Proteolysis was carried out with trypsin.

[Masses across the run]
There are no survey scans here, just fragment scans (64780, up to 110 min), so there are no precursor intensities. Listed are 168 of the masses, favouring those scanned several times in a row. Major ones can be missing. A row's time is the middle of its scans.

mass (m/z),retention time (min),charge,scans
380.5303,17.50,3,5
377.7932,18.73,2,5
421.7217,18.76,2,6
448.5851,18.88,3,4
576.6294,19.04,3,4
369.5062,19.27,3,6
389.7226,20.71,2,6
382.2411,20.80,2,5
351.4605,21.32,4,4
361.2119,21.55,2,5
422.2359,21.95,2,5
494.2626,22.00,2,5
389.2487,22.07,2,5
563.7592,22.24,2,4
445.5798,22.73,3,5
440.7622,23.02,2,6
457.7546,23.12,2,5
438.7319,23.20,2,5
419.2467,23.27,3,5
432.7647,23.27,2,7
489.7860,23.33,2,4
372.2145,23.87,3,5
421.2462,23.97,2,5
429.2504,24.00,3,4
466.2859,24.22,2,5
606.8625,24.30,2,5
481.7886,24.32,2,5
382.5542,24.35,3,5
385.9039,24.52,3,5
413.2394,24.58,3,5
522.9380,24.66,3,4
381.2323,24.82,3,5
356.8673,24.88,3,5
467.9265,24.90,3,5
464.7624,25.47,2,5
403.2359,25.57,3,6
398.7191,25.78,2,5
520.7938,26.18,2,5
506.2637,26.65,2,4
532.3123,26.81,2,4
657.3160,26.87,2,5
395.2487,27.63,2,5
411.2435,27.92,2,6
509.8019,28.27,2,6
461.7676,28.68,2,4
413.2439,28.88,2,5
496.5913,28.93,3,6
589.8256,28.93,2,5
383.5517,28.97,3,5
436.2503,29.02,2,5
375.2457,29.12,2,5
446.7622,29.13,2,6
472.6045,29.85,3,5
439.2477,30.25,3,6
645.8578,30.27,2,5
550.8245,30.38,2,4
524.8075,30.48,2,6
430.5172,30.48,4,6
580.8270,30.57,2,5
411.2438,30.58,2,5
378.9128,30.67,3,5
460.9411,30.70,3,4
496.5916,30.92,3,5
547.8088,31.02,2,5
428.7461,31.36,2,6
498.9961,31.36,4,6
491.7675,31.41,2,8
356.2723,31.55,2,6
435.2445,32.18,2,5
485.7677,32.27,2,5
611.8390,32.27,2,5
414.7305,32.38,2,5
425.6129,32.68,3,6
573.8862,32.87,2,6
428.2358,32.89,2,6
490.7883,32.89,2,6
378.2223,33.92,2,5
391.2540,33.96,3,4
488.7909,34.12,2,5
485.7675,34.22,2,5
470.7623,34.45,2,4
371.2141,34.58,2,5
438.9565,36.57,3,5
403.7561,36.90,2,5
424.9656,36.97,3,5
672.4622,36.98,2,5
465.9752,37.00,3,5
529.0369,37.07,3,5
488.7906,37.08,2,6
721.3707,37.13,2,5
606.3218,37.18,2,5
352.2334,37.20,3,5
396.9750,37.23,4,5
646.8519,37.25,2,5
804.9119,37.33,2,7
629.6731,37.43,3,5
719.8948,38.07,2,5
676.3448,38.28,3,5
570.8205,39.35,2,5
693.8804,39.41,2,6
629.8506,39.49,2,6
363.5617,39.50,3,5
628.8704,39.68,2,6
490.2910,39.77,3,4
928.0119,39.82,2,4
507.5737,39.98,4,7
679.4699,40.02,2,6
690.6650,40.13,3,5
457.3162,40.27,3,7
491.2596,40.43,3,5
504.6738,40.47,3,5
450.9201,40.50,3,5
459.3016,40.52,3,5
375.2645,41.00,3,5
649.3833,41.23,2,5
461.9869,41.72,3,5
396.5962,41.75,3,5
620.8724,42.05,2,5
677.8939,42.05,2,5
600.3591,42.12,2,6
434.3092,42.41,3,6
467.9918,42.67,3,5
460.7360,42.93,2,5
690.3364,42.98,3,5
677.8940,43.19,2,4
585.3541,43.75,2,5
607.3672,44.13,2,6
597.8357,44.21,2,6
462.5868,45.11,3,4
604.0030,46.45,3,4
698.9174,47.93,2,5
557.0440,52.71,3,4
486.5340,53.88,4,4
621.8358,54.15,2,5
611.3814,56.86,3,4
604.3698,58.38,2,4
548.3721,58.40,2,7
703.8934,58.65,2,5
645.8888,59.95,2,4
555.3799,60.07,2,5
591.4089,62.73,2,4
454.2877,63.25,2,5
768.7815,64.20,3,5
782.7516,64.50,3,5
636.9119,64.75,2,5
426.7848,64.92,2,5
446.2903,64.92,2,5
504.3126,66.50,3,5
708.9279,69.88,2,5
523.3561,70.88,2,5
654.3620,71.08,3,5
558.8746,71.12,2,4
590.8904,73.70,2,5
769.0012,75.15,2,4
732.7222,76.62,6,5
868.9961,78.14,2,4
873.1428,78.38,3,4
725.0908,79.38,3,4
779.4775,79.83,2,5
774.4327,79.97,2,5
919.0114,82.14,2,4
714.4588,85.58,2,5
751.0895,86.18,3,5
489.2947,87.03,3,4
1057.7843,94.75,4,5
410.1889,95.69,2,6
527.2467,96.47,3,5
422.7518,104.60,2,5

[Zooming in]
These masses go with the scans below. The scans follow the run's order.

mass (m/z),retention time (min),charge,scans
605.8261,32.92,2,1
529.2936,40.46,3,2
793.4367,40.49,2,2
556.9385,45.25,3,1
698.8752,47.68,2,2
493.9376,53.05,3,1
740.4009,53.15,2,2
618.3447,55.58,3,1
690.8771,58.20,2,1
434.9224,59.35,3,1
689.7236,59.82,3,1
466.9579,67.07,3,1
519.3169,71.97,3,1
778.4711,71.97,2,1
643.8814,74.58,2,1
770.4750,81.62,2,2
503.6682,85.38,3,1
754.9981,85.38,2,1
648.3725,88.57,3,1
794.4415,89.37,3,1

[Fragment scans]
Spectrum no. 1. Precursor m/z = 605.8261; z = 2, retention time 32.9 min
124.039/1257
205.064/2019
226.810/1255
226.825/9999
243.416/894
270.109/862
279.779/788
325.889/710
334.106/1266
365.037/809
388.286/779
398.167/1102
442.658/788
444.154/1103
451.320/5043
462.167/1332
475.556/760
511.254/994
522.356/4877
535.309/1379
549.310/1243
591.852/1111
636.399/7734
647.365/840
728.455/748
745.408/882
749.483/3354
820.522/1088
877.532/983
Top candidate: GM(ox)EGAINAK(tmtpro) (almost certain)
Labelled peaks:
y(1)+ 451.320
y(2)+ 522.356
y(3)+ 636.399
y(4)+ 749.483
y(5)+ 820.522
b(2)+ 205.064
b(3)+ 334.106
b(5)+ 462.167
b(3)-CH4SO+ 270.109
b(5)-CH4SO+ 398.167
b(5)-H2O+ 444.154
b(6)-CH4SO+ 511.254

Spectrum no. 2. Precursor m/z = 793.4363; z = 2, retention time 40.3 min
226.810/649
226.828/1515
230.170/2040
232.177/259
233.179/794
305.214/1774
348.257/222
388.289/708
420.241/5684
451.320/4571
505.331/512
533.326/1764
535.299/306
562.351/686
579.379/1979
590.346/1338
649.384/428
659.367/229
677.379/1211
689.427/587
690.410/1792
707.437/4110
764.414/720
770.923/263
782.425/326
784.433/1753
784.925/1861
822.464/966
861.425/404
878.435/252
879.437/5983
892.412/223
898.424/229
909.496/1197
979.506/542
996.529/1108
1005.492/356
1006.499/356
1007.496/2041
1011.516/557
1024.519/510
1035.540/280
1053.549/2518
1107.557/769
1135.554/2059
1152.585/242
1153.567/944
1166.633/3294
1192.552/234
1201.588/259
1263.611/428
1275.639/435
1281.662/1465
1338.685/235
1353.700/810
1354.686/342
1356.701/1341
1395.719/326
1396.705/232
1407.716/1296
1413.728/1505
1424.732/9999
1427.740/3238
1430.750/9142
Top candidate: (tmtpro)-DLGSSDQQK(tmtpro) (almost certain)
Labelled peaks:
y(1)+ 451.320
y(2)+ 579.379
y(3)+ 707.437
y(4)+ 822.464
y(5)+ 909.496
y(6)+ 996.529
y(7)+ 1053.549
y(8)+ 1166.633
b(1)+ 420.241
b(2)+ 533.326
b(3)+ 590.346
b(4)+ 677.379
b(5)+ 764.414
b(6)+ 879.437
b(7)+ 1007.496
b(8)+ 1135.554
y(3)-H2O+ 689.427
y(3)-NH3+ 690.410
y(6)-NH3+ 979.506
y(7)-H2O+ 1035.540
b(4)-H2O+ 659.367
b(6)-H2O+ 861.425
a(2)+ 505.331
a(3)+ 562.351
a(4)+ 649.384
a(8)+ 1107.557
precursor-H2O++ 784.433
precursor-NH3++ 784.925
whole tag 305.214

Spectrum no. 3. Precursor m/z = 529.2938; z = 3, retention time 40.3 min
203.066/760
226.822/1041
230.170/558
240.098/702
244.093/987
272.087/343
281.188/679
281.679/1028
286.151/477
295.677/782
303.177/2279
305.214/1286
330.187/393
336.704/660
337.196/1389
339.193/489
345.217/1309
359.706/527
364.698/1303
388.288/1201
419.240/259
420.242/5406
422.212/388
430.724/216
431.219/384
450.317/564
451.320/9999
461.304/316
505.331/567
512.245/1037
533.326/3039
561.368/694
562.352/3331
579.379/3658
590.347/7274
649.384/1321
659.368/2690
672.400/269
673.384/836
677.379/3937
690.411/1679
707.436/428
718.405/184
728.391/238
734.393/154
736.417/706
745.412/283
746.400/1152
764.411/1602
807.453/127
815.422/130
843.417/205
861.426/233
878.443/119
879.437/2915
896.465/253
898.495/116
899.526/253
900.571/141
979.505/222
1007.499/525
Same neutral mass as scan 2, at another charge and at about the same time. Recurring here: that scan's b(3)+, b(4)+, b(5)+, b(6)+, b(7)+, y(1)+, y(2)+ and y(3)+.
Top candidate: (tmtpro)-DLGSSDQQK(tmtpro) (almost certain)
Labelled peaks:
y(1)+ 451.320
y(2)+ 579.379
y(3)+ 707.436
b(1)+ 420.242
b(2)+ 533.326
b(3)+ 590.347
b(4)+ 677.379
b(5)+ 764.411
b(6)+ 879.437
b(7)+ 1007.499
y(2)-H2O+ 561.368
y(2)-NH3++ 281.679
y(3)-NH3+ 690.411
y(6)-NH3+ 979.505
b(4)-H2O+ 659.368
b(5)-H2O+ 746.400
b(6)-H2O+ 861.426
a(2)+ 505.331
a(3)+ 562.352
a(4)+ 649.384
a(5)+ 736.417
int. SD 203.066
int. DQ 244.093
whole tag 305.214

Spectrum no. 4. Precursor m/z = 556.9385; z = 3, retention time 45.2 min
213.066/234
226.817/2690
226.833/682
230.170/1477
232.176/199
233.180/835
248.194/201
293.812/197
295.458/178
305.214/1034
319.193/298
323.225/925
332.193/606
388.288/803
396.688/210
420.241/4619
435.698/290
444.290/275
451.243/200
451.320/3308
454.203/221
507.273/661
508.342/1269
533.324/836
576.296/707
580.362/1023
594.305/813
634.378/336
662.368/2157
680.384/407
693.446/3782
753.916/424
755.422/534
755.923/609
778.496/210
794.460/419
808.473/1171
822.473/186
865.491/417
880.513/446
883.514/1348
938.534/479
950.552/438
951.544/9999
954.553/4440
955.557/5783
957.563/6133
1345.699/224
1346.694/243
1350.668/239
Top candidate: unknown

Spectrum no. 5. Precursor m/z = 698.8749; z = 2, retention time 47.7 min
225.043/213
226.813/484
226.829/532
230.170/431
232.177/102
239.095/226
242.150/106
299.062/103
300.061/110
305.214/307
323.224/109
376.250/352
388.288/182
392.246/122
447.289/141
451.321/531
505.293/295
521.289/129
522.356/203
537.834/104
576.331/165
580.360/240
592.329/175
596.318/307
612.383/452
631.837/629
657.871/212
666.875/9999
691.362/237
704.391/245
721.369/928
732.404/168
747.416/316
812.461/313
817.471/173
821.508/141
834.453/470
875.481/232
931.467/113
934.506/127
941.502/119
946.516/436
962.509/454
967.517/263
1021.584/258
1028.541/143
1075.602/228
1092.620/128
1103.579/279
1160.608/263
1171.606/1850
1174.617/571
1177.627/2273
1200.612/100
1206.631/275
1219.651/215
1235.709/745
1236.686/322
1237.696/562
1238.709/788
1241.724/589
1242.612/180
Top candidate: (tmtpro)-SEAEIQLM(ox)R (highly likely)
Labelled peaks:
b(1)+ 392.246
b(2)+ 521.289
b(3)+ 592.329
b(4)+ 721.369
b(5)+ 834.453
b(6)+ 962.509
b(7)+ 1075.602
y(5)-CH4SO+ 612.383
y(7)-CH4SO+ 812.461
y(8)-CH4SO+ 941.502
precursor-CH4SO++ 666.875
whole tag 305.214

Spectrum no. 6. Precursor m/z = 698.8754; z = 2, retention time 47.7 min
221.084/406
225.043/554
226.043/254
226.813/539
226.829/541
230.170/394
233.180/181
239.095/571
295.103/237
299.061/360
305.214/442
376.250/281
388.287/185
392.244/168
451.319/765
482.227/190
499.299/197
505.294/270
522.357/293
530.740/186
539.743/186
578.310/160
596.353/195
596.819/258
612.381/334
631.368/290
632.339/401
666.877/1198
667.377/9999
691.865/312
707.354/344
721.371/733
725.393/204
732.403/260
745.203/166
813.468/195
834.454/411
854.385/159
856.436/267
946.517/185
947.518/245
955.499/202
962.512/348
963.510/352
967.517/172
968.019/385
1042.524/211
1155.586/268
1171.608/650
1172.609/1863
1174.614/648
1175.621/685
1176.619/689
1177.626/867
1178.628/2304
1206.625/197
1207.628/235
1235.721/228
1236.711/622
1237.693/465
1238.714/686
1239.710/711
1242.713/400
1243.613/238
The same precursor as scan 5 and at about the same time. Shared peaks include scan 5's b(1)+, b(4)+, b(5)+ and b(6)+.
Top candidate: (tmtpro)-SEAEIQLM(ox)R (highly likely)
Labelled peaks:
b(1)+ 392.244
b(4)+ 721.371
b(5)+ 834.454
b(6)+ 962.512
y(4)-CH4SO+ 499.299
y(5)-CH4SO+ 612.381
precursor-CH4SO++ 666.877
whole tag 305.214
b(6)+ iso1 963.510

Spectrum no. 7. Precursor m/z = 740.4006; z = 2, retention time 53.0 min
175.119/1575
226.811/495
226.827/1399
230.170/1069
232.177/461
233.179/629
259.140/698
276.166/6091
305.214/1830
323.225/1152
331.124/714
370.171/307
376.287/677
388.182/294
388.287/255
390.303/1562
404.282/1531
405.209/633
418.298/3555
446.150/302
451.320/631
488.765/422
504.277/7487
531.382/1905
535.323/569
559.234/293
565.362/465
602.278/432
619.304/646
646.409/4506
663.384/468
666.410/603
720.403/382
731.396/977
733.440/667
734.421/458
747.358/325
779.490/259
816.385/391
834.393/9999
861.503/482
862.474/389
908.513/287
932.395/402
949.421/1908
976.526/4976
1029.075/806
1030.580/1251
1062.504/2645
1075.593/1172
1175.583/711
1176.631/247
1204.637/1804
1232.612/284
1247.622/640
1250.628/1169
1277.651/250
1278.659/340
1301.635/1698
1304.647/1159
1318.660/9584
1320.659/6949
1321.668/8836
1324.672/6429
Top candidate: (tmtpro)-LIDSQDVETR (almost certain)
Labelled peaks:
y(1)+ 175.119
y(2)+ 276.166
y(3)+ 405.209
y(4)+ 504.277
y(5)+ 619.304
y(6)+ 747.358
y(7)+ 834.393
y(8)+ 949.421
y(9)+ 1062.504
b(1)+ 418.298
b(2)+ 531.382
b(3)+ 646.409
b(4)+ 733.440
b(5)+ 861.503
b(6)+ 976.526
b(7)+ 1075.593
b(8)+ 1204.637
y(2)-NH3+ 259.140
y(3)-NH3+ 388.182
y(5)-NH3+ 602.278
y(7)-H2O+ 816.385
y(8)-NH3+ 932.395
a(1)+ 390.303
precursor-H2O++ 731.396
int. DSQ 331.124
int. DSQD 446.150
whole tag 305.214

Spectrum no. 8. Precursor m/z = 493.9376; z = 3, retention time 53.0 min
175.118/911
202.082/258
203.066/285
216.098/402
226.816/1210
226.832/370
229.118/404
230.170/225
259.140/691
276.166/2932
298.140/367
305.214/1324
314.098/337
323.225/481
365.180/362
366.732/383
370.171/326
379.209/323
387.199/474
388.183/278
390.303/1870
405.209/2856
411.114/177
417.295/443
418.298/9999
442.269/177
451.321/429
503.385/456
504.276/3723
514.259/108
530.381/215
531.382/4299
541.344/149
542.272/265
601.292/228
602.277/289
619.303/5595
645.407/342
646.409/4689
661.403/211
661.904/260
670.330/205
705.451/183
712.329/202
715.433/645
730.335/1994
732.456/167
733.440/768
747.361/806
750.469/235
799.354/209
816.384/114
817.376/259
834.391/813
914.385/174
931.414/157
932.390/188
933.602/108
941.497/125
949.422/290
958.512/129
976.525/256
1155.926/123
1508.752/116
The same neutral mass as scan 7, in a different charge state and at about the same time. The peaks in common include scan 7's y(1)+, y(2)+, y(3)+, y(4)+, y(5)+, y(6)+, y(7)+ and y(8)+.
Top candidate: (tmtpro)-LIDSQDVETR (almost certain)
Labelled peaks:
y(1)+ 175.118
y(2)+ 276.166
y(3)+ 405.209
y(4)+ 504.276
y(5)+ 619.303
y(6)+ 747.361
y(7)+ 834.391
y(8)+ 949.422
b(1)+ 418.298
b(2)+ 531.382
b(3)+ 646.409
b(4)+ 733.440
b(6)+ 976.525
y(2)-NH3+ 259.140
y(3)-H2O+ 387.199
y(3)-NH3+ 388.183
y(5)-H2O+ 601.292
y(5)-NH3+ 602.277
y(6)-NH3+ 730.335
y(6)-H2O++ 365.180
y(7)-H2O+ 816.384
y(8)-H2O+ 931.414
y(8)-NH3+ 932.390
b(4)-H2O+ 715.433
b(6)-H2O+ 958.512
a(1)+ 390.303
a(2)+ 503.385
int. DS 203.066
int. SQ 216.098
int. ID 229.118
whole tag 305.214

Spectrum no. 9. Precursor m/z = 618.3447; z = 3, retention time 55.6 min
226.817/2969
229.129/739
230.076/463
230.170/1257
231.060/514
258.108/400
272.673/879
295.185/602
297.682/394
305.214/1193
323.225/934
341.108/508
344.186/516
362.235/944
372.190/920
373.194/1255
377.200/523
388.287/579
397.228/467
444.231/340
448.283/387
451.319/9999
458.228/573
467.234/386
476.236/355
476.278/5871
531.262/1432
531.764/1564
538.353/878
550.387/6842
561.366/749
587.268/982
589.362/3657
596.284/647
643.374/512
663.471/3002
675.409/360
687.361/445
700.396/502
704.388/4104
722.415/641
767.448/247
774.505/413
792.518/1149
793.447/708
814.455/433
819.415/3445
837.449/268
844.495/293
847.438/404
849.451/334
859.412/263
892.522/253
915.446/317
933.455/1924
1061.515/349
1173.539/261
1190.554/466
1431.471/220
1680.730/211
Top candidate: (tmtpro)-GNLDN(deam)NQELVK(tmtpro) (almost certain)
Labelled peaks:
y(1)+ 451.319
y(2)+ 550.387
y(3)+ 663.471
y(4)+ 792.518
b(1)+ 362.235
b(2)+ 476.278
b(3)+ 589.362
b(4)+ 704.388
b(5)+ 819.415
b(6)+ 933.455
b(7)+ 1061.515
b(8)+ 1190.554
y(4)-H2O+ 774.505
b(4)-NH3+ 687.361
b(6)-H2O+ 915.446
b(8)-NH3+ 1173.539
a(2)+ 448.283
a(3)+ 561.366
int. N(deam)N 230.076
int. DN(deam) 231.060
int. QE 258.108
whole tag 305.214

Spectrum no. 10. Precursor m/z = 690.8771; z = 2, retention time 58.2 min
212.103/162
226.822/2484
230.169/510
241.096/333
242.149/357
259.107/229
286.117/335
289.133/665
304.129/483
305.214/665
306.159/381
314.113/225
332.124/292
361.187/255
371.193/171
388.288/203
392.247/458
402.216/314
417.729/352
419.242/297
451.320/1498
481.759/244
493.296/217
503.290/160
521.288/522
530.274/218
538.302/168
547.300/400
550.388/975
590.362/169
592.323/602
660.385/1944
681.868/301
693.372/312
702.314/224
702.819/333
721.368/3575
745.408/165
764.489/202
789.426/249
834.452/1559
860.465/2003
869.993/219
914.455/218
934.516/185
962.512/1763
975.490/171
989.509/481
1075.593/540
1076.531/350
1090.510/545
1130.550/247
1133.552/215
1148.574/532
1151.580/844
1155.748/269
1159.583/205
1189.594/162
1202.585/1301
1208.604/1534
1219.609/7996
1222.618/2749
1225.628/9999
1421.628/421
Compared with scan 5, the neutral mass is about 16.00 Da lighter. The peaks in common include that scan's b(1)+, b(2)+, b(3)+, b(4)+, b(5)+, b(6)+ and b(7)+.
Top candidate: (tmtpro)-SEAEIQLMR (almost certain)
Labelled peaks:
y(2)+ 306.159
y(3)+ 419.242
y(4)+ 547.300
y(5)+ 660.385
y(6)+ 789.426
y(7)+ 860.465
y(8)+ 989.509
b(1)+ 392.247
b(2)+ 521.288
b(3)+ 592.323
b(4)+ 721.368
b(5)+ 834.452
b(6)+ 962.512
b(7)+ 1075.593
y(2)-NH3+ 289.133
y(3)-NH3+ 402.216
y(4)-NH3+ 530.274
a(2)+ 493.296
a(4)+ 693.372
a(6)+ 934.516
precursor-H2O++ 681.868
int. EIQ 371.193
whole tag 305.214

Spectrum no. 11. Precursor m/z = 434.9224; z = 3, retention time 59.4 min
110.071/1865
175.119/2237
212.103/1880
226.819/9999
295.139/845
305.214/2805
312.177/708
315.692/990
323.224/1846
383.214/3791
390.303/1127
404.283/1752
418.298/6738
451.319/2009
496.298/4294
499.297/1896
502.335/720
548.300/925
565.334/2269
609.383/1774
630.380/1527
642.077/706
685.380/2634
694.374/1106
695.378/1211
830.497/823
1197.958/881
Top candidate: (tmtpro)-IM(ox)ELIAHR (almost certain)
Labelled peaks:
y(1)+ 175.119
y(2)+ 312.177
y(3)+ 383.214
y(4)+ 496.298
y(5)+ 609.383
b(1)+ 418.298
b(2)+ 565.334
b(3)+ 694.374
b(3)-CH4SO+ 630.380
a(1)+ 390.303
immonium H 110.071
whole tag 305.214

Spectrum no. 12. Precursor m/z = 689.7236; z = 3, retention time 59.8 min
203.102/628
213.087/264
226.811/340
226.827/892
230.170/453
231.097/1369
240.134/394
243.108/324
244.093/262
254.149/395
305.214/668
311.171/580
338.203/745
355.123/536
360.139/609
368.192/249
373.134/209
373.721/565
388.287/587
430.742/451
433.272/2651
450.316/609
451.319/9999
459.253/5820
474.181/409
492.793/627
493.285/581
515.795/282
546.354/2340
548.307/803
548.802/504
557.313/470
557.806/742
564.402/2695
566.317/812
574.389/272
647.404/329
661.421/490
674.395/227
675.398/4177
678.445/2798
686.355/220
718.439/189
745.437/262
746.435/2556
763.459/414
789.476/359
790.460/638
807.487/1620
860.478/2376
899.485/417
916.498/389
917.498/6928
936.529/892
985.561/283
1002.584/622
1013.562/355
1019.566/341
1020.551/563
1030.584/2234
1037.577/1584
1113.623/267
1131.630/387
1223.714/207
Top candidate: (tmtpro)-QIEANGITEENIK(tmtpro) (almost certain)
Labelled peaks:
y(1)+ 451.319
y(2)+ 564.402
y(3)+ 678.445
y(4)+ 807.487
y(5)+ 936.529
y(6)+ 1037.577
b(1)+ 433.272
b(2)+ 546.354
b(3)+ 675.398
b(4)+ 746.435
b(5)+ 860.478
b(6)+ 917.498
b(7)+ 1030.584
b(8)+ 1131.630
y(3)-NH3+ 661.421
y(4)-H2O+ 789.476
y(4)-NH3+ 790.460
y(6)-H2O+ 1019.566
y(6)-NH3+ 1020.551
b(6)-H2O+ 899.485
b(7)-NH3+ 1013.562
b(8)-H2O+ 1113.623
a(3)+ 647.404
a(4)+ 718.439
a(7)+ 1002.584
int. TE-CO 203.102
int. TE-H2O 213.087
int. TE 231.097
int. ANG 243.108
int. EN 244.093
int. EEN-H2O 355.123
int. TEE 360.139
int. EEN 373.134
int. TEEN 474.181
whole tag 305.214

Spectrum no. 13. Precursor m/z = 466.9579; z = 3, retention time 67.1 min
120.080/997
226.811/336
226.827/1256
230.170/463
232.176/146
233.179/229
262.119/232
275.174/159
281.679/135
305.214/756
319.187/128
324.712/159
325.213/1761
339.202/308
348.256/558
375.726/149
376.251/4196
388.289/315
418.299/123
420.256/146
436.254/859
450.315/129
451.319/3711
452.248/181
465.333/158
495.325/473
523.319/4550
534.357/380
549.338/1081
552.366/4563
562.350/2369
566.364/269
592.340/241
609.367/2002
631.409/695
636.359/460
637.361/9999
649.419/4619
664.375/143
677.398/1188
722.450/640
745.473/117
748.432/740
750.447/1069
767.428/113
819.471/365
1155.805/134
Top candidate: (tmtpro)-AFNLPTK(tmtpro) (almost certain)
Labelled peaks:
y(1)+ 451.319
y(2)+ 552.366
y(3)+ 649.419
y(3)++ 325.213
b(1)+ 376.251
b(2)+ 523.319
b(3)+ 637.361
b(4)+ 750.447
y(2)-H2O+ 534.357
y(3)-H2O+ 631.409
y(4)-NH3+ 745.473
a(1)+ 348.256
a(2)+ 495.325
a(3)+ 609.367
a(4)+ 722.450
int. FN 262.119
immonium F 120.080
whole tag 305.214

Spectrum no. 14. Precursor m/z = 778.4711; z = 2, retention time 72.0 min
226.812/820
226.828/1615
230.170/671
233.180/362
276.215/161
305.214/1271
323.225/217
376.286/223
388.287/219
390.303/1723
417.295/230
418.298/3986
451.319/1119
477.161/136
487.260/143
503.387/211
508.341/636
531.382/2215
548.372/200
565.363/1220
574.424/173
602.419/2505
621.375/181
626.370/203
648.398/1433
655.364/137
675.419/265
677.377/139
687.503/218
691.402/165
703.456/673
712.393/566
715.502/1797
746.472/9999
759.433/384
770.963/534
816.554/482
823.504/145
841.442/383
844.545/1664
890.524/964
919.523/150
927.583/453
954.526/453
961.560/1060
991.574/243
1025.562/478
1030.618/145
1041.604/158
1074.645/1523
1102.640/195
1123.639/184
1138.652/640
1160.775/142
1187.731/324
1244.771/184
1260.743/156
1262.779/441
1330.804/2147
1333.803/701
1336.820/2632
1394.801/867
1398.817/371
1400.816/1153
Top candidate: (tmtpro)-ILALEM(ox)GGK(tmtpro) (almost certain)
Labelled peaks:
y(1)+ 451.319
y(2)+ 508.341
y(3)+ 565.363
y(4)+ 712.393
y(5)+ 841.442
y(6)+ 954.526
y(7)+ 1025.562
y(8)+ 1138.652
b(1)+ 418.298
b(2)+ 531.382
b(3)+ 602.419
b(4)+ 715.502
b(5)+ 844.545
b(6)+ 991.574
y(4)-CH4SO+ 648.398
y(6)-CH4SO+ 890.524
y(7)-CH4SO+ 961.560
y(8)-CH4SO+ 1074.645
b(6)-CH4SO+ 927.583
a(1)+ 390.303
a(2)+ 503.387
a(3)+ 574.424
a(5)+ 816.554
precursor-CH4SO++ 746.472
whole tag 305.214

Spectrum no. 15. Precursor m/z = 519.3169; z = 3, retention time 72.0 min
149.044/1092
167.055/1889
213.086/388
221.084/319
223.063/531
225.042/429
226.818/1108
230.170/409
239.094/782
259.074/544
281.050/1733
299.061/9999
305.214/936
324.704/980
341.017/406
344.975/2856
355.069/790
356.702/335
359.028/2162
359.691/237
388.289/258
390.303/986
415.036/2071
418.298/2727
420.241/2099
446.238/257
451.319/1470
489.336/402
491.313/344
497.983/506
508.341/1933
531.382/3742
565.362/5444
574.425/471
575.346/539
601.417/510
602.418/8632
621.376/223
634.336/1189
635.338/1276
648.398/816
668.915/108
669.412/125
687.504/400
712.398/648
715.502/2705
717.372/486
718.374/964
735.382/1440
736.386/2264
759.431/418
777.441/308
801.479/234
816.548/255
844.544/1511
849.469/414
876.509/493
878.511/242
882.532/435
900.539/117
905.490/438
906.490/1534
The same neutral mass as scan 14, in a different charge state and at about the same time. Recurring here: scan 14's b(2)+, b(3)+, b(4)+, b(5)+, y(1)+, y(2)+, y(3)+ and y(4)+.
Top candidate: (tmtpro)-ILALEM(ox)GGK(tmtpro) (almost certain)
Labelled peaks:
y(1)+ 451.319
y(2)+ 508.341
y(3)+ 565.362
y(4)+ 712.398
y(4)++ 356.702
b(1)+ 418.298
b(2)+ 531.382
b(3)+ 602.418
b(4)+ 715.502
b(5)+ 844.544
y(2)-NH3+ 491.313
y(4)-CH4SO+ 648.398
y(4)-CH4SO++ 324.704
y(5)-CH4SO+ 777.441
a(1)+ 390.303
a(3)+ 574.425
a(4)+ 687.504
a(5)+ 816.548
precursor-CH4SO+++ 497.983
whole tag 305.214

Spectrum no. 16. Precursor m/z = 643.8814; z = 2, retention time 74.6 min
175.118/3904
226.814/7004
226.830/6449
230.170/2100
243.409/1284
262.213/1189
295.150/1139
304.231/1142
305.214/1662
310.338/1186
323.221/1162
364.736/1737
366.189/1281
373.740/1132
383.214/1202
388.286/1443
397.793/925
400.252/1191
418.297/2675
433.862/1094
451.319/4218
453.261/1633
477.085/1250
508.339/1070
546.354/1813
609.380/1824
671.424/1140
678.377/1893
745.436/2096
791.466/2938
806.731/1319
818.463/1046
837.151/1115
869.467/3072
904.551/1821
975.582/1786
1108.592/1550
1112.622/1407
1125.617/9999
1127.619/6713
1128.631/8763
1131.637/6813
Against scan 11, the neutral mass is about 16.00 Da lighter. Recurring here: that scan's b(1)+, y(1)+, y(3)+ and y(5)+. Moved by the same mass: that scan's b(3)+ to 678.377.
Top candidate: (tmtpro)-IMELIAHR (almost certain)
Labelled peaks:
y(1)+ 175.118
y(3)+ 383.214
y(5)+ 609.380
y(7)+ 869.467
b(1)+ 418.297
b(3)+ 678.377
b(4)+ 791.466
b(5)+ 904.551
b(6)+ 975.582
y(2)-NH3+ 295.150
y(3)-NH3+ 366.189
whole tag 305.214

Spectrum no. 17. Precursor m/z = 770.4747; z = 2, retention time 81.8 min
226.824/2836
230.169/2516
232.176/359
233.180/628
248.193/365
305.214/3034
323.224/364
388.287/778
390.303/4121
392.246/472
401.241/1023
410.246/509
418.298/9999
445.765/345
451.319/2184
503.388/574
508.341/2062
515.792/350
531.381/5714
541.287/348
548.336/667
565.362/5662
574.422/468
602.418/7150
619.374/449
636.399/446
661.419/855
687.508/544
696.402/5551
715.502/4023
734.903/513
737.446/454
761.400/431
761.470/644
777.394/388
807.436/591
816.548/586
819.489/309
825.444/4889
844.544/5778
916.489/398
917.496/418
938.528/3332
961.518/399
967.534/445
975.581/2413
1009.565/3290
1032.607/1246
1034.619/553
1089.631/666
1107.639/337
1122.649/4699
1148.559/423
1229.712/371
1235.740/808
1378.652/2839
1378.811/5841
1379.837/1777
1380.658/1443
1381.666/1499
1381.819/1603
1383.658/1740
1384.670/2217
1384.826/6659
Relative to scan 14, the neutral mass is about 15.99 Da lighter. The peaks in common include scan 14's b(1)+, b(2)+, b(3)+, b(4)+, b(5)+, y(1)+, y(2)+ and y(3)+. Moved by the same mass: that scan's b(6)+ to 975.581, y(4)+ to 696.402, y(5)+ to 825.444, y(6)+ to 938.528, y(7)+ to 1009.565.
Top candidate: (tmtpro)-ILALEMGGK(tmtpro) (almost certain)
Labelled peaks:
y(1)+ 451.319
y(2)+ 508.341
y(3)+ 565.362
y(4)+ 696.402
y(5)+ 825.444
y(6)+ 938.528
y(7)+ 1009.565
y(8)+ 1122.649
b(1)+ 418.298
b(2)+ 531.381
b(3)+ 602.418
b(4)+ 715.502
b(5)+ 844.544
b(6)+ 975.581
b(7)+ 1032.607
b(8)+ 1089.631
y(3)-NH3+ 548.336
y(5)-H2O+ 807.436
a(1)+ 390.303
a(2)+ 503.388
a(3)+ 574.422
a(4)+ 687.508
a(5)+ 816.548
precursor-H2O++ 761.470
whole tag 305.214

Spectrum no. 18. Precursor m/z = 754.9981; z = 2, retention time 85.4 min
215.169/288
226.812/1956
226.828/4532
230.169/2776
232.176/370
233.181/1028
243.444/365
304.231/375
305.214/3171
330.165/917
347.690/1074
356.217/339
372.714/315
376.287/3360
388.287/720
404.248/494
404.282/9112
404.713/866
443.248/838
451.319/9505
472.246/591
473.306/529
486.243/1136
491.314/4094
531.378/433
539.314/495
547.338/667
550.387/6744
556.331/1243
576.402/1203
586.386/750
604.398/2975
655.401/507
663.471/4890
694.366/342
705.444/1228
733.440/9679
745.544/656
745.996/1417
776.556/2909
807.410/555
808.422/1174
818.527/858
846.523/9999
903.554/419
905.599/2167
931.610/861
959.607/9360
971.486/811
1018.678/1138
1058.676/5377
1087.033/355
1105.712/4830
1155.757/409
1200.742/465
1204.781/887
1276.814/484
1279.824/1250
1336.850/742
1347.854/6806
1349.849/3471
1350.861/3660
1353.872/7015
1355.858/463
Top candidate: (tmtpro)-VSLELLVK(tmtpro) (about even) or (tmtpro)-VSLELIVK(tmtpro) (about even)
Labelled peaks for the leading candidate:
y(1)+ 451.319
y(2)+ 550.387
y(3)+ 663.471
y(4)+ 776.556
y(5)+ 905.599
y(6)+ 1018.678
y(7)+ 1105.712
b(1)+ 404.282
b(2)+ 491.314
b(3)+ 604.398
b(4)+ 733.440
b(5)+ 846.523
b(6)+ 959.607
b(7)+ 1058.676
b(2)-H2O+ 473.306
b(3)-H2O+ 586.386
a(1)+ 376.287
a(3)+ 576.402
a(4)+ 705.444
a(5)+ 818.527
a(6)+ 931.610
precursor-H2O++ 745.996
int. SLE 330.165
int. LEL 356.217
int. SLEL 443.248
whole tag 305.214

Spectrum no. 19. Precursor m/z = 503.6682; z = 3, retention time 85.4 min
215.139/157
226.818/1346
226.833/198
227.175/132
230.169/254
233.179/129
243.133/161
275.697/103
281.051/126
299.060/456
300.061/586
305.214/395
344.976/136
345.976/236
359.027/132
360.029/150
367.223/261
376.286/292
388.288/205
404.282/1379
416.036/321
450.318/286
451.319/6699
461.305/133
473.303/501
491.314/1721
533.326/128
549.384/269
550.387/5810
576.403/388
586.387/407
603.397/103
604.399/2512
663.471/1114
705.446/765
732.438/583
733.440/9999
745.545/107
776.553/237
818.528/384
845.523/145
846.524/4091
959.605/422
Top candidate: (tmtpro)-VSLELLVK(tmtpro) (about even) or (tmtpro)-VSLELIVK(tmtpro) (about even)
Labelled peaks for the leading candidate:
y(1)+ 451.319
y(2)+ 550.387
y(2)++ 275.697
y(3)+ 663.471
y(4)+ 776.553
b(1)+ 404.282
b(2)+ 491.314
b(3)+ 604.399
b(4)+ 733.440
b(5)+ 846.524
b(6)+ 959.605
b(2)-H2O+ 473.303
b(3)-H2O+ 586.387
a(1)+ 376.286
a(3)+ 576.403
a(4)+ 705.446
a(5)+ 818.528
int. LE-CO 215.139
int. LL 227.175
int. LE 243.133
whole tag 305.214

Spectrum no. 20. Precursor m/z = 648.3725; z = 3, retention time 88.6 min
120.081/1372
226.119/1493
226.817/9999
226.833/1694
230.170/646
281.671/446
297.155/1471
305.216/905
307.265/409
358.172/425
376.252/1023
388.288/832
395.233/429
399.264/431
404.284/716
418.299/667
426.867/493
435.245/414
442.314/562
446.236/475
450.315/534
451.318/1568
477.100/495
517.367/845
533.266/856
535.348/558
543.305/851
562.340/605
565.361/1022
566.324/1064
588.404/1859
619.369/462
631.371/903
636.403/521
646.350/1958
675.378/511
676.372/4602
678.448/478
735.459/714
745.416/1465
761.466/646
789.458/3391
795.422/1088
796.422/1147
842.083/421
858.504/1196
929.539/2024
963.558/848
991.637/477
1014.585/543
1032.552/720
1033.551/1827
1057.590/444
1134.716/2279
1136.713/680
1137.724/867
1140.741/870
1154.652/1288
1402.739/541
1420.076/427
Top candidate: (tmtpro)-AWNLPQALVLSAAER (almost certain)
Labelled peaks:
y(4)+ 446.236
y(5)+ 533.266
y(6)+ 646.350
y(7)+ 745.416
y(8)+ 858.504
y(9)+ 929.539
y(10)+ 1057.590
y(11)+ 1154.652
b(1)+ 376.252
b(3)+ 676.372
b(4)+ 789.458
y(3)-NH3+ 358.172
a(4)+ 761.466
int. PQA 297.155
whole tag 305.216

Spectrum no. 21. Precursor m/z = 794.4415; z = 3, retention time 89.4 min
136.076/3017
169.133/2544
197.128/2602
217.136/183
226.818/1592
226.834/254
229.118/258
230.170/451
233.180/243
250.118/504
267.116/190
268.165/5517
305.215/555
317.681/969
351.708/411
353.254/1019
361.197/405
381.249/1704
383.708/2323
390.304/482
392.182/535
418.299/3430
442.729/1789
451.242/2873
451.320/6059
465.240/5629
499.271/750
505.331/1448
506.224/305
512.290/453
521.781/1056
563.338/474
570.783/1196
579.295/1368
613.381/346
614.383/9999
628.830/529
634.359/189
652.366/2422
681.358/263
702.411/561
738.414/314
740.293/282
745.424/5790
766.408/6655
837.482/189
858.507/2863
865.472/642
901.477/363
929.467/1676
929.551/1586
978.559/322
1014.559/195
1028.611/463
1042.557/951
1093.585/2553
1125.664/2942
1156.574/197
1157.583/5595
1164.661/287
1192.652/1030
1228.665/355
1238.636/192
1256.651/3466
Top candidate: (tmtpro)-ISM(ox)NYLDVPVALMYK(tmtpro) (almost certain)
Labelled peaks:
y(1)+ 451.320
y(2)+ 614.383
y(3)+ 745.424
y(4)+ 858.507
y(5)+ 929.551
y(6)+ 1028.611
y(7)+ 1125.664
y(7)++ 563.338
y(12)++ 865.472
b(1)+ 418.299
b(2)+ 505.331
b(3)+ 652.366
b(4)+ 766.408
b(5)+ 929.467
b(6)+ 1042.557
b(7)+ 1157.583
b(8)+ 1256.651
b(3)-H2O+ 634.359
b(4)-CH4SO+ 702.411
b(6)-CH4SO+ 978.559
b(7)-CH4SO+ 1093.585
b(8)-CH4SO+ 1192.652
b(8)-H2O+ 1238.636
a(1)+ 390.304
a(4)+ 738.414
a(5)+ 901.477
a(6)+ 1014.559
int. VP-CO 169.133
int. VP 197.128
int. LD 229.118
int. PVA 268.165
int. PVAL 381.249
int. YLD 392.182
int. NYLD 506.224
int. PVALM 512.290
immonium Y 136.076
whole tag 305.215

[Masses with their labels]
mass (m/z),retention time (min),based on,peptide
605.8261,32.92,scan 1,GM(ox)EGAINAK(tmtpro)
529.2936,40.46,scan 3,(tmtpro)-DLGSSDQQK(tmtpro)
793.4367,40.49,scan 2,(tmtpro)-DLGSSDQQK(tmtpro)
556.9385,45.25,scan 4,unlabelled
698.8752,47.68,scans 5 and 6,(tmtpro)-SEAEIQLM(ox)R
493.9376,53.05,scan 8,(tmtpro)-LIDSQDVETR
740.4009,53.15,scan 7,(tmtpro)-LIDSQDVETR
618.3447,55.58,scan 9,(tmtpro)-GNLDN(deam)NQELVK(tmtpro)
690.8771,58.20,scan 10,(tmtpro)-SEAEIQLMR
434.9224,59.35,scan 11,(tmtpro)-IM(ox)ELIAHR
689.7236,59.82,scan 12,(tmtpro)-QIEANGITEENIK(tmtpro)
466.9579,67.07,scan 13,(tmtpro)-AFNLPTK(tmtpro)
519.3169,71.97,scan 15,(tmtpro)-ILALEM(ox)GGK(tmtpro)
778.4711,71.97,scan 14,(tmtpro)-ILALEM(ox)GGK(tmtpro)
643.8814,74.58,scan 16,(tmtpro)-IMELIAHR
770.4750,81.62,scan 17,(tmtpro)-ILALEMGGK(tmtpro)
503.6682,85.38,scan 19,(tmtpro)-VSLELLVK(tmtpro) (I or L uncertain)
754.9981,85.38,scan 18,(tmtpro)-VSLELLVK(tmtpro) (I or L uncertain)
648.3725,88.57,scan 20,(tmtpro)-AWNLPQALVLSAAER
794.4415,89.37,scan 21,(tmtpro)-ISM(ox)NYLDVPVALMYK(tmtpro)